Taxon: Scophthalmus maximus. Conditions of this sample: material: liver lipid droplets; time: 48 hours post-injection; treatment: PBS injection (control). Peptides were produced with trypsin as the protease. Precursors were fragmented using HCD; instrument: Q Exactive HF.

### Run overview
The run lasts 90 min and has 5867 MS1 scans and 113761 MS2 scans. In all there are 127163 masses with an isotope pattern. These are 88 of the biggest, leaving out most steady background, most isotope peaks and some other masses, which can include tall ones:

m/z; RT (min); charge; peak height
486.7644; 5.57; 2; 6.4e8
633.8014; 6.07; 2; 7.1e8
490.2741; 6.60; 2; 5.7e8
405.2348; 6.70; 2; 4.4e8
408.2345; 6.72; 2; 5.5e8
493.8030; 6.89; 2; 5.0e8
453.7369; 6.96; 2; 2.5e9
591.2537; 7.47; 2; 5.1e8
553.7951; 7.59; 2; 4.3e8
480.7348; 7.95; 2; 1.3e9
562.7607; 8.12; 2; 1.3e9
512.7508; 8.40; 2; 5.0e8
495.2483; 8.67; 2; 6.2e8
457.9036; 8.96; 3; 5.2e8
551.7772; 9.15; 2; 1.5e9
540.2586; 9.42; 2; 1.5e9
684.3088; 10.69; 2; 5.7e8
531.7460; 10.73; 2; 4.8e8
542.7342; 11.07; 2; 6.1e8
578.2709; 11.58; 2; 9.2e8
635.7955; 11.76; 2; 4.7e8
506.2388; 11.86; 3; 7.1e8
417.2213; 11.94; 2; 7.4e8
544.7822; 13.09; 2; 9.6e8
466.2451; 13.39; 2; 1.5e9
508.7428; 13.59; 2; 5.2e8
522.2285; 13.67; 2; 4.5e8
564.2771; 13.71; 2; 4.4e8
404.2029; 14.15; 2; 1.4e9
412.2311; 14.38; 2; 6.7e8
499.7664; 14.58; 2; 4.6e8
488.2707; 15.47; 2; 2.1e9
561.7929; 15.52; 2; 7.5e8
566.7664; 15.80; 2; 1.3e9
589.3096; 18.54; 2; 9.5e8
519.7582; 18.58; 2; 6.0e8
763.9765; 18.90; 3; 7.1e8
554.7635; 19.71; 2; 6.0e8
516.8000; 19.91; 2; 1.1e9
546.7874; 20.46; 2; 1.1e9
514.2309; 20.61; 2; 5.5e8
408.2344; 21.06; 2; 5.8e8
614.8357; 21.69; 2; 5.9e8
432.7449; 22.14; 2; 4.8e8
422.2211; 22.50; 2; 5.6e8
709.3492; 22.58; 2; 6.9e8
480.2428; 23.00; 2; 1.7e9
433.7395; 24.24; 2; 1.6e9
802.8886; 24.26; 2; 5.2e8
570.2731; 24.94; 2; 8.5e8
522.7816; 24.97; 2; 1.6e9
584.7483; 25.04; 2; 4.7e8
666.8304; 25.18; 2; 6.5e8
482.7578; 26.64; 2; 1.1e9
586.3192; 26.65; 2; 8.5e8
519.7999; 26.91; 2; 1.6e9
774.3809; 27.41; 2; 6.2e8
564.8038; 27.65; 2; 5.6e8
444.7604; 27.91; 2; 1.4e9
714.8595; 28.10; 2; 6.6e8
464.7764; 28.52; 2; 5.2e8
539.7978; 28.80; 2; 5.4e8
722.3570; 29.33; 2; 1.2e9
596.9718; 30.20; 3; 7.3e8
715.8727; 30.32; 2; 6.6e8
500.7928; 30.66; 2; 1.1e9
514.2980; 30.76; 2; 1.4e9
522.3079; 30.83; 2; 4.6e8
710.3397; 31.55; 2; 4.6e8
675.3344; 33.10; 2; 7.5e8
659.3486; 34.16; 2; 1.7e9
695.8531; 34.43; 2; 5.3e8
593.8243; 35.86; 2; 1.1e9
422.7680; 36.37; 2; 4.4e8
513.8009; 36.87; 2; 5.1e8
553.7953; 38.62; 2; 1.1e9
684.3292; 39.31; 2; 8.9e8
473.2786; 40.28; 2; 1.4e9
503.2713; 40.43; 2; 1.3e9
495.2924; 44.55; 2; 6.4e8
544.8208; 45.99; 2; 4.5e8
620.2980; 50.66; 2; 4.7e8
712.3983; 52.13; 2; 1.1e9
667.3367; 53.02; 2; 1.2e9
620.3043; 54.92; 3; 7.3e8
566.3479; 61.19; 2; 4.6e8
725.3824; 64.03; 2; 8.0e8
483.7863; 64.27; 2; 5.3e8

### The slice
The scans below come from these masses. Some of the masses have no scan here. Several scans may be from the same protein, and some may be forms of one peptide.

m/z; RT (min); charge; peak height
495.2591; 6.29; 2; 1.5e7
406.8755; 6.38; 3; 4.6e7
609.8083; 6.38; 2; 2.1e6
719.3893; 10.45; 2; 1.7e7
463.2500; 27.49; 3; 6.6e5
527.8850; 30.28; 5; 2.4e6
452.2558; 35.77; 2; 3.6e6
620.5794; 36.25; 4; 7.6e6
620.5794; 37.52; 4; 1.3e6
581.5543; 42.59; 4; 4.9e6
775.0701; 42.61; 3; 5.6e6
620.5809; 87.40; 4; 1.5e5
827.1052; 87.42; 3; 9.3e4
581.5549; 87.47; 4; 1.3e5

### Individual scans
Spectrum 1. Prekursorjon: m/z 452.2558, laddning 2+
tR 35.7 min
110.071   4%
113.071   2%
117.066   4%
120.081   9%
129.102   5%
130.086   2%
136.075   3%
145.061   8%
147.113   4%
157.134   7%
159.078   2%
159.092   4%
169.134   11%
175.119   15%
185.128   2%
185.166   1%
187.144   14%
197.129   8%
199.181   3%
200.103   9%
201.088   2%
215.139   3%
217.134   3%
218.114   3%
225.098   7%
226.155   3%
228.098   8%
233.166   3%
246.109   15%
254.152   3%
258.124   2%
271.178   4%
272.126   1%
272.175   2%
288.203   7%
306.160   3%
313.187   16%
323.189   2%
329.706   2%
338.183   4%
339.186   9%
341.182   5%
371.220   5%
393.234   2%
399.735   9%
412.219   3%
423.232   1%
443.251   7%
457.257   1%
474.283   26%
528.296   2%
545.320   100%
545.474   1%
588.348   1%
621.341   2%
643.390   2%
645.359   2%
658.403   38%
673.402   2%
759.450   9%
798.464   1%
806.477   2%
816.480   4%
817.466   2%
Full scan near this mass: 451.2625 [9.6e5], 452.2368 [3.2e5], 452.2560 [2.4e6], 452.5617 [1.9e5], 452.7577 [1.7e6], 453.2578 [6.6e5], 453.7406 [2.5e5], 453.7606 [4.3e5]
Peak assignments: {"175.119": "y_1 +R", "288.203": "y_2 +L", "474.283": "y_3 +W", "545.320": "y_4 +A", "658.403": "y_5 +I", "329.706": "y_5++", "759.450": "y_6 +T", "816.480": "y_7 +G", "145.061": "b_2 +SG", "246.109": "b_3 +T", "271.178": "y_2-NH3", "457.257": "y_3-NH3", "528.296": "y_4-NH3", "371.220": "y_6-H2O++", "798.464": "y_7-H2O", "399.735": "y_7-H2O++", "228.098": "b_3-H2O", "341.182": "b_4-H2O", "412.219": "b_5-H2O", "117.066": "a_2", "218.114": "a_3", "443.251": "precursor-H2O++", "157.134": "internal-IA-CO", "159.078": "internal-GT", "185.128": "internal-IA", "187.144": "internal-TI-CO", "197.129": "internal-TI-H2O", "215.139": "internal-TI", "258.124": "internal-AW", "159.092": "imm(W)"}
Peptide matches:
  SGTIAWLR, very strong
From: S-adenosylmethionine synthase (mat1a, A0A2U9CGH2)

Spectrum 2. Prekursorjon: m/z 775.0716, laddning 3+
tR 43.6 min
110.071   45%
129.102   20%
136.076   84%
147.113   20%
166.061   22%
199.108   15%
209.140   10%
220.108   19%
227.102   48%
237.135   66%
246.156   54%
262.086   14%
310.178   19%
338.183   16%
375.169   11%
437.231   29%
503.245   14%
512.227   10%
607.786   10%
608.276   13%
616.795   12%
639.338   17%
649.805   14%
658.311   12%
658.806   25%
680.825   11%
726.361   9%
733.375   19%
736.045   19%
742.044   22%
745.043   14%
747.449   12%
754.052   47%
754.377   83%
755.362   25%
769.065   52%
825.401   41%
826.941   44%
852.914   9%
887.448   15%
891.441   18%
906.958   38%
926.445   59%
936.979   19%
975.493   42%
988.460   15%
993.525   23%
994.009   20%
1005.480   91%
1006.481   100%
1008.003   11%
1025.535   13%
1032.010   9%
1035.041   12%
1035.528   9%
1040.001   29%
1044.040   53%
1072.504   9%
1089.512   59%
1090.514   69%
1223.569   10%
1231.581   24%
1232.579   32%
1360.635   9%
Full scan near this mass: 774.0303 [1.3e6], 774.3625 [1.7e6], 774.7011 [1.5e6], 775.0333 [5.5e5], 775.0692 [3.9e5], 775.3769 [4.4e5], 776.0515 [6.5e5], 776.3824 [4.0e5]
Peak assignments: {"147.113": "y_1 +K", "733.375": "y_6", "993.525": "y_8 +FI", "1223.569": "y_10 +DD", "1360.635": "y_11 +H", "680.825": "y_11++", "887.448": "y_15++", "936.979": "y_16++ +V", "1044.040": "y_18++ +TI", "742.044": "y_19+++ +H", "237.135": "b_2 +VH", "338.183": "b_3 +T", "129.102": "y_1-H2O", "1035.041": "y_18-H2O++", "1035.528": "y_18-NH3++", "209.140": "a_2", "769.065": "precursor-H2O+++", "110.071": "imm(H)"}
Peptide matches:
  VHTIVVSVQHDDFISLEEQK, strong
From: S-adenosylmethionine synthase (mat1a, A0A2U9CGH2)
Probably mixed in: WIHPEIDNPEYTADSEIYK (3+), giving y_2 310.178, b_3 437.231, y_5 639.338, y_7 825.401, b_7 891.441, y_8 926.445, b_8 1005.480, y_9 1089.512, b_10 1231.581

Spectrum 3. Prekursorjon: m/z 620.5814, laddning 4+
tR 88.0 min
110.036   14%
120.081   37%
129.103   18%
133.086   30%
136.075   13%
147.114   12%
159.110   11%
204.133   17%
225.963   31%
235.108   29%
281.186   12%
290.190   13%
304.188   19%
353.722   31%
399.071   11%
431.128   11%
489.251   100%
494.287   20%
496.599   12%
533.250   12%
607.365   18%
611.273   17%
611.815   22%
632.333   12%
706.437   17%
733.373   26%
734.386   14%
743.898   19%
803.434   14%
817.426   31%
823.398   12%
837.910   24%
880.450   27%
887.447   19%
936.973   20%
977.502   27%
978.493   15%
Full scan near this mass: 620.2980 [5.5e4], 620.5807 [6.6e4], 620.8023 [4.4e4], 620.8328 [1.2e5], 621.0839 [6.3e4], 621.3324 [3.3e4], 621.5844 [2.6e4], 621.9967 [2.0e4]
Relative to scan 2, the neutral mass is about 156.10 Da heavier. The peaks in common include scan 2's y_1, y_6, y_15++ and y_16++. Moved by the same mass: scan 2's b_3 to 494.287 (b_4 here).
Peak assignments: {"147.114": "y_1 +K", "533.250": "y_4 +EEQ", "733.373": "y_6 +SL", "837.910": "y_14++", "887.447": "y_15++ +V", "936.973": "y_16++ +V", "494.287": "b_4", "607.365": "b_5 +I", "304.188": "b_5++", "706.437": "b_6 +V", "353.722": "b_6++", "743.898": "b_13++", "817.426": "b_14++ +F", "129.103": "y_1-H2O", "120.081": "b_2-NH3++"}
Peptide matches:
  RVHTIVVSVQHDDFISLEEQK, strong
From: S-adenosylmethionine synthase (mat1a, A0A2U9CGH2)

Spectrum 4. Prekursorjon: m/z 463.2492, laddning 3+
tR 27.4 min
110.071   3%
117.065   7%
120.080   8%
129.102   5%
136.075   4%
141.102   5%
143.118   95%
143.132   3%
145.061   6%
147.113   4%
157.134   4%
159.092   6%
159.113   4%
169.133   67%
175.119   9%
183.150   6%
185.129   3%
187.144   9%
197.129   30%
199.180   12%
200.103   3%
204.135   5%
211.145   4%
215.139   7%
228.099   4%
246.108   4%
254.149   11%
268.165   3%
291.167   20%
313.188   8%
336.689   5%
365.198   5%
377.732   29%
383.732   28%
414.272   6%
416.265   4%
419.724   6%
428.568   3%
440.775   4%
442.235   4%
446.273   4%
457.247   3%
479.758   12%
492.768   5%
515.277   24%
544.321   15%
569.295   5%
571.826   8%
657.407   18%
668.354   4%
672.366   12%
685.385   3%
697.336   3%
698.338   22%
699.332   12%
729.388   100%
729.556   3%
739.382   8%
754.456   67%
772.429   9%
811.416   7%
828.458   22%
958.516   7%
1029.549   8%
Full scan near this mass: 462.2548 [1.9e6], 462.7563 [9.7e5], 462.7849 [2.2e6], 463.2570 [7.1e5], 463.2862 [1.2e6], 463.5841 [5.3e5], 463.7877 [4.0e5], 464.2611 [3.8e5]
Peak assignments: {"204.135": "y_1 +K[Carbamidomethyl]", "291.167": "y_2 +S", "772.429": "y_6", "958.516": "y_7 +W", "479.758": "y_7++", "1029.549": "y_8 +A", "515.277": "y_8++", "571.826": "y_9++ +I", "145.061": "b_2 +SG", "246.108": "b_3 +T", "729.388": "b_7", "228.099": "b_3-H2O", "117.065": "a_2", "457.247": "precursor-H2O+++", "159.092": "imm(W)"}
Peptide matches:
  SGTIAWLRPDSK[Carbamidomethyl], weak
  SGTIAWLRPD[Carbamidomethyl]SK, very weak
From: S-adenosylmethionine synthase (mat1a, A0A2U9CGH2), if the peptide is right

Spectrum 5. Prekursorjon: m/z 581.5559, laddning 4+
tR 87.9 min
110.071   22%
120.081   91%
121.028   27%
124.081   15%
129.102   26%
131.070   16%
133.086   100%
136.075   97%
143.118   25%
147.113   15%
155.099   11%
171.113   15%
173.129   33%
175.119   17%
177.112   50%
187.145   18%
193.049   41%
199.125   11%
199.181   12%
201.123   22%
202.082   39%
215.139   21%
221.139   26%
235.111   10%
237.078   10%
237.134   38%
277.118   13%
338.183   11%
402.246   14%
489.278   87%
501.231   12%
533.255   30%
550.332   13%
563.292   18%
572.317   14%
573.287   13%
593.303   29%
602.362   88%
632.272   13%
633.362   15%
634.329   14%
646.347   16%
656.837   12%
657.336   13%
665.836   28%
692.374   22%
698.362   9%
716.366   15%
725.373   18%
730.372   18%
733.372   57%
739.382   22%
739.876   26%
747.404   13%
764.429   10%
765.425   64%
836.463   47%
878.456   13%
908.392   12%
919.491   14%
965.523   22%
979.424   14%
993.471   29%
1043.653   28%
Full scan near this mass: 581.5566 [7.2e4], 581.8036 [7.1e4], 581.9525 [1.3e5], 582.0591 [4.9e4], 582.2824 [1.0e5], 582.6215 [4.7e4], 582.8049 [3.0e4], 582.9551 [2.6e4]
Same neutral mass as scan 2, in a different charge state, but 44 min later. The peaks in common include scan 2's b_2, b_3, y_1 and y_6.
Peak assignments: {"147.113": "y_1 +K", "533.255": "y_4 +EEQ", "646.347": "y_5 +L", "733.372": "y_6 +S", "237.134": "b_2 +VH", "338.183": "b_3 +T", "550.332": "b_5 +IV", "665.836": "b_12++", "739.382": "b_13++ +F", "129.102": "y_1-H2O", "656.837": "b_12-H2O++", "657.336": "b_12-NH3++", "730.372": "b_13-H2O++", "110.071": "imm(H)", "120.081": "imm(F)"}
Peptide matches:
  VHTIVVSVQHDDFISLEEQK, strong
From: S-adenosylmethionine synthase (mat1a, A0A2U9CGH2)
Probably mixed in: SNIDAMFEAYISNLR (3+), giving y_1 175.119, b_2 202.082, y_3 402.246, y_4 489.278, b_5 501.231, y_5 602.362, b_6 632.272, y_6 765.425, y_7 836.463, b_9 979.424

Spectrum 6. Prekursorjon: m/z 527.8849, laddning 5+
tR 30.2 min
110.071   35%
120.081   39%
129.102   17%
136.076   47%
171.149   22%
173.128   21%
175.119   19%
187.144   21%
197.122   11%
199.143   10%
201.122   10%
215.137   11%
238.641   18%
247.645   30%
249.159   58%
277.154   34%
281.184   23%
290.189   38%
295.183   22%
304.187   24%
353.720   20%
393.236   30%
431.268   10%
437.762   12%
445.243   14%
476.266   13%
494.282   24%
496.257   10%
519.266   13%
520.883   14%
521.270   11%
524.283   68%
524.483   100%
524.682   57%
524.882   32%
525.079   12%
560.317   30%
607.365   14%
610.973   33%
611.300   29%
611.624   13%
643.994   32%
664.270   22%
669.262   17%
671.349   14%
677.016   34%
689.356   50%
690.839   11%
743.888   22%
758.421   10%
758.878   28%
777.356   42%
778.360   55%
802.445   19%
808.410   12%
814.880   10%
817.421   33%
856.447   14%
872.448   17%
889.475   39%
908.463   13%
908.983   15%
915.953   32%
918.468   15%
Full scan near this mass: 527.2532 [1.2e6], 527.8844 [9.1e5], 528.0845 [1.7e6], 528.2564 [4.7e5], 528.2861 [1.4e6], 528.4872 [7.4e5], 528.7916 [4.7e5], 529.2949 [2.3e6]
Relative to scan 3, the neutral mass is about 156.09 Da heavier. Shared peaks include that scan's b_4, b_5, b_5++, b_6++, b_13++ and b_14++. Shifted by that mass, divided by the ion's charge: that scan's y_4 to 689.356 (y_5 here), y_6 to 889.475 (y_7 here), y_14++ to 915.953 (y_15++ here).
Peak assignments: {"175.119": "y_1 +R", "431.268": "y_3 +QK", "560.317": "y_4 +E", "689.356": "y_5 +E", "802.445": "y_6 +L", "889.475": "y_7 +S", "445.243": "y_7++", "758.878": "y_12++", "872.448": "y_14++ +VQ", "915.953": "y_15++ +S", "610.973": "y_15+++", "643.994": "y_16+++ +V", "677.016": "y_17+++ +V", "393.236": "b_3 +RVH", "197.122": "b_3++", "494.282": "b_4 +T", "247.645": "b_4++", "607.365": "b_5 +I", "304.187": "b_5++", "353.720": "b_6++ +V", "743.888": "b_13++", "496.257": "b_13+++", "817.421": "b_14++ +F", "671.349": "y_5-H2O", "120.081": "b_2-NH3++", "476.266": "b_4-H2O", "238.641": "b_4-H2O++", "295.183": "b_5-H2O++", "437.762": "b_8-H2O++", "808.410": "b_14-H2O++", "908.463": "b_16-H2O++", "908.983": "b_16-NH3++", "524.283": "precursor-H2O^5", "524.483": "precursor-NH3^5", "171.149": "internal-VV-CO", "173.128": "internal-IS-CO", "187.144": "internal-TI-CO", "199.143": "internal-VV", "201.122": "internal-IS", "215.137": "internal-TI", "110.071": "imm(H)", "524.682": "precursor-NH3^5 isotope", "524.882": "precursor-NH3^5 2nd isotope", "525.079": "precursor-NH3^5 3rd isotope"}
Peptide matches:
  RVHTIVVSVQHDDFISLEEQKR, very strong
From: S-adenosylmethionine synthase (mat1a, A0A2U9CGH2)

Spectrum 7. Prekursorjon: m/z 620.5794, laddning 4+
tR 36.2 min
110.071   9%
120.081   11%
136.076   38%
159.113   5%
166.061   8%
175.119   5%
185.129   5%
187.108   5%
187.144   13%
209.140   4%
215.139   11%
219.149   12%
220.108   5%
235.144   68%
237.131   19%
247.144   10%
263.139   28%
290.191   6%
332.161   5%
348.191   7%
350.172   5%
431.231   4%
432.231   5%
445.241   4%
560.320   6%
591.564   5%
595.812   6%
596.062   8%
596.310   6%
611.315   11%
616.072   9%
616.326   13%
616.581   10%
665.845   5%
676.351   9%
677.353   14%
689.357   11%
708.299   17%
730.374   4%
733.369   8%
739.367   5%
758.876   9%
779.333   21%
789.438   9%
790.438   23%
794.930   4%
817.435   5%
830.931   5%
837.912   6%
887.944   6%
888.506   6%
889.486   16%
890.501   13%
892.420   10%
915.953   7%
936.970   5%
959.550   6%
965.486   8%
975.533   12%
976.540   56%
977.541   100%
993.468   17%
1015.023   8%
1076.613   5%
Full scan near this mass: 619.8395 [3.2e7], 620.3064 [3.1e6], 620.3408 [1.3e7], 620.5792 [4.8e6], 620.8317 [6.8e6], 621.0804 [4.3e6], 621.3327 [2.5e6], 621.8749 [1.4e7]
Compared with scan 5, this peptide measures about 156.09 Da heavier. Shared peaks include that scan's b_2, b_12++ and b_13++. Shifted by that mass: that scan's y_4 to 689.357 (y_5 here), y_6 to 889.486 (y_7 here).
Peak assignments: {"175.119": "y_1 +R", "560.320": "y_4 +EQK", "689.357": "y_5 +E", "889.486": "y_7 +SL", "445.241": "y_7++", "758.876": "y_12++", "915.953": "y_15++ +SVQ", "965.486": "y_16++ +V", "1015.023": "y_17++ +V", "595.812": "y_20++++ +HTI", "237.131": "b_2 +VH", "665.845": "b_12++", "739.367": "b_13++ +F", "730.374": "b_13-H2O++", "830.931": "b_15-NH3++", "209.140": "a_2", "616.072": "precursor-H2O++++", "616.326": "precursor-NH3++++", "110.071": "imm(H)", "120.081": "imm(F)", "596.062": "y_20++++ isotope", "596.310": "y_20++++ 2nd isotope", "616.581": "precursor-NH3++++ isotope"}
Peptide matches:
  VHTIVVSVQHDDFISLEEQKR, very strong
From: S-adenosylmethionine synthase (mat1a, A0A2U9CGH2)
Probably mixed in: YVSVITDEIAK (2+), giving b_2 263.139, b_3 350.172, y_6 676.351, y_7 789.438, y_8 888.506, y_9 975.533

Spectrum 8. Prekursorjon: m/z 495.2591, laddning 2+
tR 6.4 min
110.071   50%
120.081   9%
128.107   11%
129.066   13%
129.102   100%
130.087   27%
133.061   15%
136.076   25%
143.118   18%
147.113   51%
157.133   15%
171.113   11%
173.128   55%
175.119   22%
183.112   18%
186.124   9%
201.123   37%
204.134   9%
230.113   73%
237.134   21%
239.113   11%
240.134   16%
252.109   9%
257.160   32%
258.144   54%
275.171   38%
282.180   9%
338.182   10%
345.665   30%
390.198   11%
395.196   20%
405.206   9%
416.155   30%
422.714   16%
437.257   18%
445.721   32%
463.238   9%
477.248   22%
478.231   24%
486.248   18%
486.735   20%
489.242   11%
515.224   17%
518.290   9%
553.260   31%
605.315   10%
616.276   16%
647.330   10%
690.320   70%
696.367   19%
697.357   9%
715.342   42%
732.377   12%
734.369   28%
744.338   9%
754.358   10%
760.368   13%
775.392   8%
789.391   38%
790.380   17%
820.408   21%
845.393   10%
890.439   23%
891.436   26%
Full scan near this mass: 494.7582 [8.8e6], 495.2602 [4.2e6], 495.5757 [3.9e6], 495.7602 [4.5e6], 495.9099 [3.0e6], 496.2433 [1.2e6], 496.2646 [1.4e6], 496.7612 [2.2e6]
Peak assignments: {"147.113": "y_1 +K", "275.171": "y_2 +Q", "390.198": "y_3 +D", "553.260": "y_4 +Y", "690.320": "y_5 +H", "345.665": "y_5++", "789.391": "y_6 +V", "395.196": "y_6++", "890.439": "y_7 +T", "445.721": "y_7++", "201.123": "b_2 +VT", "437.257": "b_4 +VH", "715.342": "b_6 +YD", "129.102": "y_1-H2O", "130.087": "y_1-NH3", "257.160": "y_2-H2O", "258.144": "y_2-NH3", "183.112": "b_2-H2O", "282.180": "b_3-H2O", "173.128": "a_2", "486.248": "precursor-H2O++", "237.134": "internal-VH", "338.182": "internal-TVH", "416.155": "internal-HYD", "515.224": "internal-VHYD", "110.071": "imm(H)", "136.076": "imm(Y)", "891.436": "y_7 isotope"}
Peptide matches:
  VTVHYDQK, very strong
From: S-adenosylmethionine synthase (mat1a, A0A2U9CGH2)

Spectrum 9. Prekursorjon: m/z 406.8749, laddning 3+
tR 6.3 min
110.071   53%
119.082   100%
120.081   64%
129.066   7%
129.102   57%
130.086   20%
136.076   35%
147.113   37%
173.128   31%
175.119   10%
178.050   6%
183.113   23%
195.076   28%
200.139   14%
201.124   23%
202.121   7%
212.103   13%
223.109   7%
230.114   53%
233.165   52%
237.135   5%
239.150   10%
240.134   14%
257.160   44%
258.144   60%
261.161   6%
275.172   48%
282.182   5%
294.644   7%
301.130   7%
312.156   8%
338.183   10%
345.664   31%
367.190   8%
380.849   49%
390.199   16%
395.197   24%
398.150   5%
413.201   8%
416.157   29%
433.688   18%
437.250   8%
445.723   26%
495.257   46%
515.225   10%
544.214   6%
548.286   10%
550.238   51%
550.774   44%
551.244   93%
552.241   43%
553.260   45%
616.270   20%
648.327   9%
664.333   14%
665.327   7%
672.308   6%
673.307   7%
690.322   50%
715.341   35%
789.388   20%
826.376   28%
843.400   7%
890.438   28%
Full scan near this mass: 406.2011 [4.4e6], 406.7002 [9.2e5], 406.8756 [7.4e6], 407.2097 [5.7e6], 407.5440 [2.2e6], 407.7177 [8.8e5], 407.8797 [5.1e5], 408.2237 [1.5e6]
Relative to scan 8, the neutral mass is about 229.10 Da heavier. Shared peaks include that scan's y_3, y_4, y_5, y_5++, y_6, y_6++, y_7 and y_7++.
Peak assignments: {"147.113": "y_1 +K", "275.172": "y_2 +Q", "390.199": "y_3 +D", "553.260": "y_4 +Y", "690.322": "y_5 +H", "345.664": "y_5++", "789.388": "y_6 +V", "395.197": "y_6++", "890.438": "y_7 +T", "445.723": "y_7++", "495.257": "y_8++ +V", "230.114": "b_2 +TQ", "129.102": "y_1-H2O", "130.086": "y_1-NH3", "257.160": "y_2-H2O", "258.144": "y_2-NH3", "672.308": "y_5-H2O", "550.774": "y_9-NH3++", "212.103": "b_2-H2O", "312.156": "b_3-NH3", "413.201": "b_4-NH3", "202.121": "a_2", "173.128": "internal-VT-CO", "183.113": "internal-VT-H2O", "201.124": "internal-VT", "237.135": "internal-VH", "301.130": "internal-HY", "338.183": "internal-TVH", "416.157": "internal-HYD", "437.250": "internal-VTVH", "515.225": "internal-VHYD", "544.214": "internal-HYDQ", "110.071": "imm(H)", "136.076": "imm(Y)"}
Peptide matches:
  TQVTVHYDQK, very strong
From: S-adenosylmethionine synthase (mat1a, A0A2U9CGH2)

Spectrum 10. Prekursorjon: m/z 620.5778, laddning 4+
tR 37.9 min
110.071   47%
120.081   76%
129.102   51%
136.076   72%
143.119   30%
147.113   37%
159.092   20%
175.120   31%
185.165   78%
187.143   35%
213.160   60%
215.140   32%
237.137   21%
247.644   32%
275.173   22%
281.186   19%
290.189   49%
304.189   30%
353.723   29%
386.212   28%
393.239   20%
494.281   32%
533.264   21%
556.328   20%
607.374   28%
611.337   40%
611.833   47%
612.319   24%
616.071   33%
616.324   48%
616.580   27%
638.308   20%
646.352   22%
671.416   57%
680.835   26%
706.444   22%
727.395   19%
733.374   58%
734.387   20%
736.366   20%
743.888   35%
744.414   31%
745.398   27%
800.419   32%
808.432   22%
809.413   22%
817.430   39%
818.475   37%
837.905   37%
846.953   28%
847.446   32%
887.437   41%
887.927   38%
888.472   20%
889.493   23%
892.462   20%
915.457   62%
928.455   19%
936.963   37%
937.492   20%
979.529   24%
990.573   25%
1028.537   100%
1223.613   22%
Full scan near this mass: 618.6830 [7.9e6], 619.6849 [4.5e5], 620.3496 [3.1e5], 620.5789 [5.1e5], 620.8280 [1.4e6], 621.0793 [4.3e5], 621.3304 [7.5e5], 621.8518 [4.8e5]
Same precursor as scan 3, but 50 min earlier. The peaks in common include that scan's b_13++, b_14++, y_1, y_4, y_6, y_14++, y_15++ and y_16++.
Peak assignments: {"147.113": "y_1 +K", "275.173": "y_2 +Q", "533.264": "y_4 +EE", "646.352": "y_5 +L", "733.374": "y_6 +S", "680.835": "y_11++", "837.905": "y_14++ +SVQ", "887.437": "y_15++ +V", "936.963": "y_16++ +V", "393.239": "b_3 +RVH", "494.281": "b_4 +T", "247.644": "b_4++", "607.374": "b_5 +I", "304.189": "b_5++", "706.444": "b_6 +V", "353.723": "b_6++", "743.888": "b_13++", "817.430": "b_14++ +F", "129.102": "y_1-H2O", "386.212": "y_3-H2O", "928.455": "y_16-NH3++", "120.081": "b_2-NH3++", "808.432": "b_14-H2O++", "616.071": "precursor-H2O++++", "616.324": "precursor-NH3++++", "110.071": "imm(H)"}
Peptide matches:
  RVHTIVVSVQHDDFISLEEQK, very strong
From: S-adenosylmethionine synthase (mat1a, A0A2U9CGH2)

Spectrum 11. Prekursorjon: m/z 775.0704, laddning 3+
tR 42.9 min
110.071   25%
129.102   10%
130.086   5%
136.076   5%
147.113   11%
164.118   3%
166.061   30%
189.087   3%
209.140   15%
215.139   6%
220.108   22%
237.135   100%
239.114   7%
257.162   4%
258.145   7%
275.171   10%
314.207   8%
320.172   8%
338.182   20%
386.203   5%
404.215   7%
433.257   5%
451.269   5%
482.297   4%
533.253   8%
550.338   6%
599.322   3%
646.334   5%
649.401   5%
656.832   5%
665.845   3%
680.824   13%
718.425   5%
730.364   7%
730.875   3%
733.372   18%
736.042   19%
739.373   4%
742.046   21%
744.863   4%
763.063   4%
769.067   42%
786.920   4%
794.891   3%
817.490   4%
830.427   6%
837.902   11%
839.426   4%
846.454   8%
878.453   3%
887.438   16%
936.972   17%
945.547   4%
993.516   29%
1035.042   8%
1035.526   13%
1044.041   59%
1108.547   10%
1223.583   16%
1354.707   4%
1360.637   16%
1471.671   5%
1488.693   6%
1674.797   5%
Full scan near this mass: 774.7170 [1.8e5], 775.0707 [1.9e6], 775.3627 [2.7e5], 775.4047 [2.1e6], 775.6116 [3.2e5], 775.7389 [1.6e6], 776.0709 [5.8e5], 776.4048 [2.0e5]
The same precursor as scan 2. Shared peaks include scan 2's y_8, y_10, y_11, y_11++, y_15++, y_16++, y_18++ and y_19+++.
Peak assignments: {"147.113": "y_1 +K", "275.171": "y_2 +Q", "404.215": "y_3 +E", "533.253": "y_4 +E", "646.334": "y_5 +L", "733.372": "y_6 +S", "846.454": "y_7 +I", "993.516": "y_8 +F", "1108.547": "y_9 +D", "1223.583": "y_10 +D", "1360.637": "y_11 +H", "680.824": "y_11++", "1488.693": "y_12 +Q", "744.863": "y_12++", "1674.797": "y_14 +SV", "837.902": "y_14++", "887.438": "y_15++ +V", "936.972": "y_16++ +V", "1044.041": "y_18++ +TI", "742.046": "y_19+++ +H", "237.135": "b_2 +VH", "338.182": "b_3 +T", "451.269": "b_4 +I", "550.338": "b_5 +V", "649.401": "b_6 +V", "665.845": "b_12++", "739.373": "b_13++ +F", "839.426": "b_15++ +IS", "129.102": "y_1-H2O", "130.086": "y_1-NH3", "257.162": "y_2-H2O", "258.145": "y_2-NH3", "386.203": "y_3-H2O", "1471.671": "y_12-NH3", "1035.042": "y_18-H2O++", "1035.526": "y_18-NH3++", "320.172": "b_3-H2O", "433.257": "b_4-H2O", "718.425": "b_7-H2O", "817.490": "b_8-H2O", "945.547": "b_9-H2O", "599.322": "b_11-H2O++", "656.832": "b_12-H2O++", "730.364": "b_13-H2O++", "786.920": "b_14-H2O++", "830.427": "b_15-H2O++", "209.140": "a_2", "769.067": "precursor-H2O+++", "215.139": "internal-TI", "239.114": "internal-HT", "314.207": "internal-TIV", "110.071": "imm(H)"}
Peptide matches:
  VHTIVVSVQHDDFISLEEQK, very strong
From: S-adenosylmethionine synthase (mat1a, A0A2U9CGH2)

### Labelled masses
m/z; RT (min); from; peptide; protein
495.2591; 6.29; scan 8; VTVHYDQK; mat1a
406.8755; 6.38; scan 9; TQVTVHYDQK; mat1a
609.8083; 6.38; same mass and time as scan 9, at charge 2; TQVTVHYDQK; mat1a
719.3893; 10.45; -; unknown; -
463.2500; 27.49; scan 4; SGTIAWLRPDSK[Carbamidomethyl] (only a guess); mat1a, if the peptide is right
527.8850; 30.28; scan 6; RVHTIVVSVQHDDFISLEEQKR; mat1a
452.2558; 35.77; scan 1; SGTIAWLR; mat1a
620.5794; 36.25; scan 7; VHTIVVSVQHDDFISLEEQKR; mat1a
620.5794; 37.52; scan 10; RVHTIVVSVQHDDFISLEEQK; mat1a
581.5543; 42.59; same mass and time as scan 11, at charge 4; VHTIVVSVQHDDFISLEEQK; mat1a
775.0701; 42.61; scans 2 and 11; VHTIVVSVQHDDFISLEEQK; mat1a
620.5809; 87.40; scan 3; RVHTIVVSVQHDDFISLEEQK; mat1a
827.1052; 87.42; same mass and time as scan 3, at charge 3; RVHTIVVSVQHDDFISLEEQK; mat1a
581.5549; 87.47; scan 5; VHTIVVSVQHDDFISLEEQK; mat1a

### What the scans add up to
- Scans 1, 2, 3, 5, 6, 7, 8, 9, 10 and 11: 7 peptides of S-adenosylmethionine synthase (mat1a, A0A2U9CGH2). These scans cover residues 162-169, 174-183 and 191-212 of its 387 residues. Scan 4 may belong here too.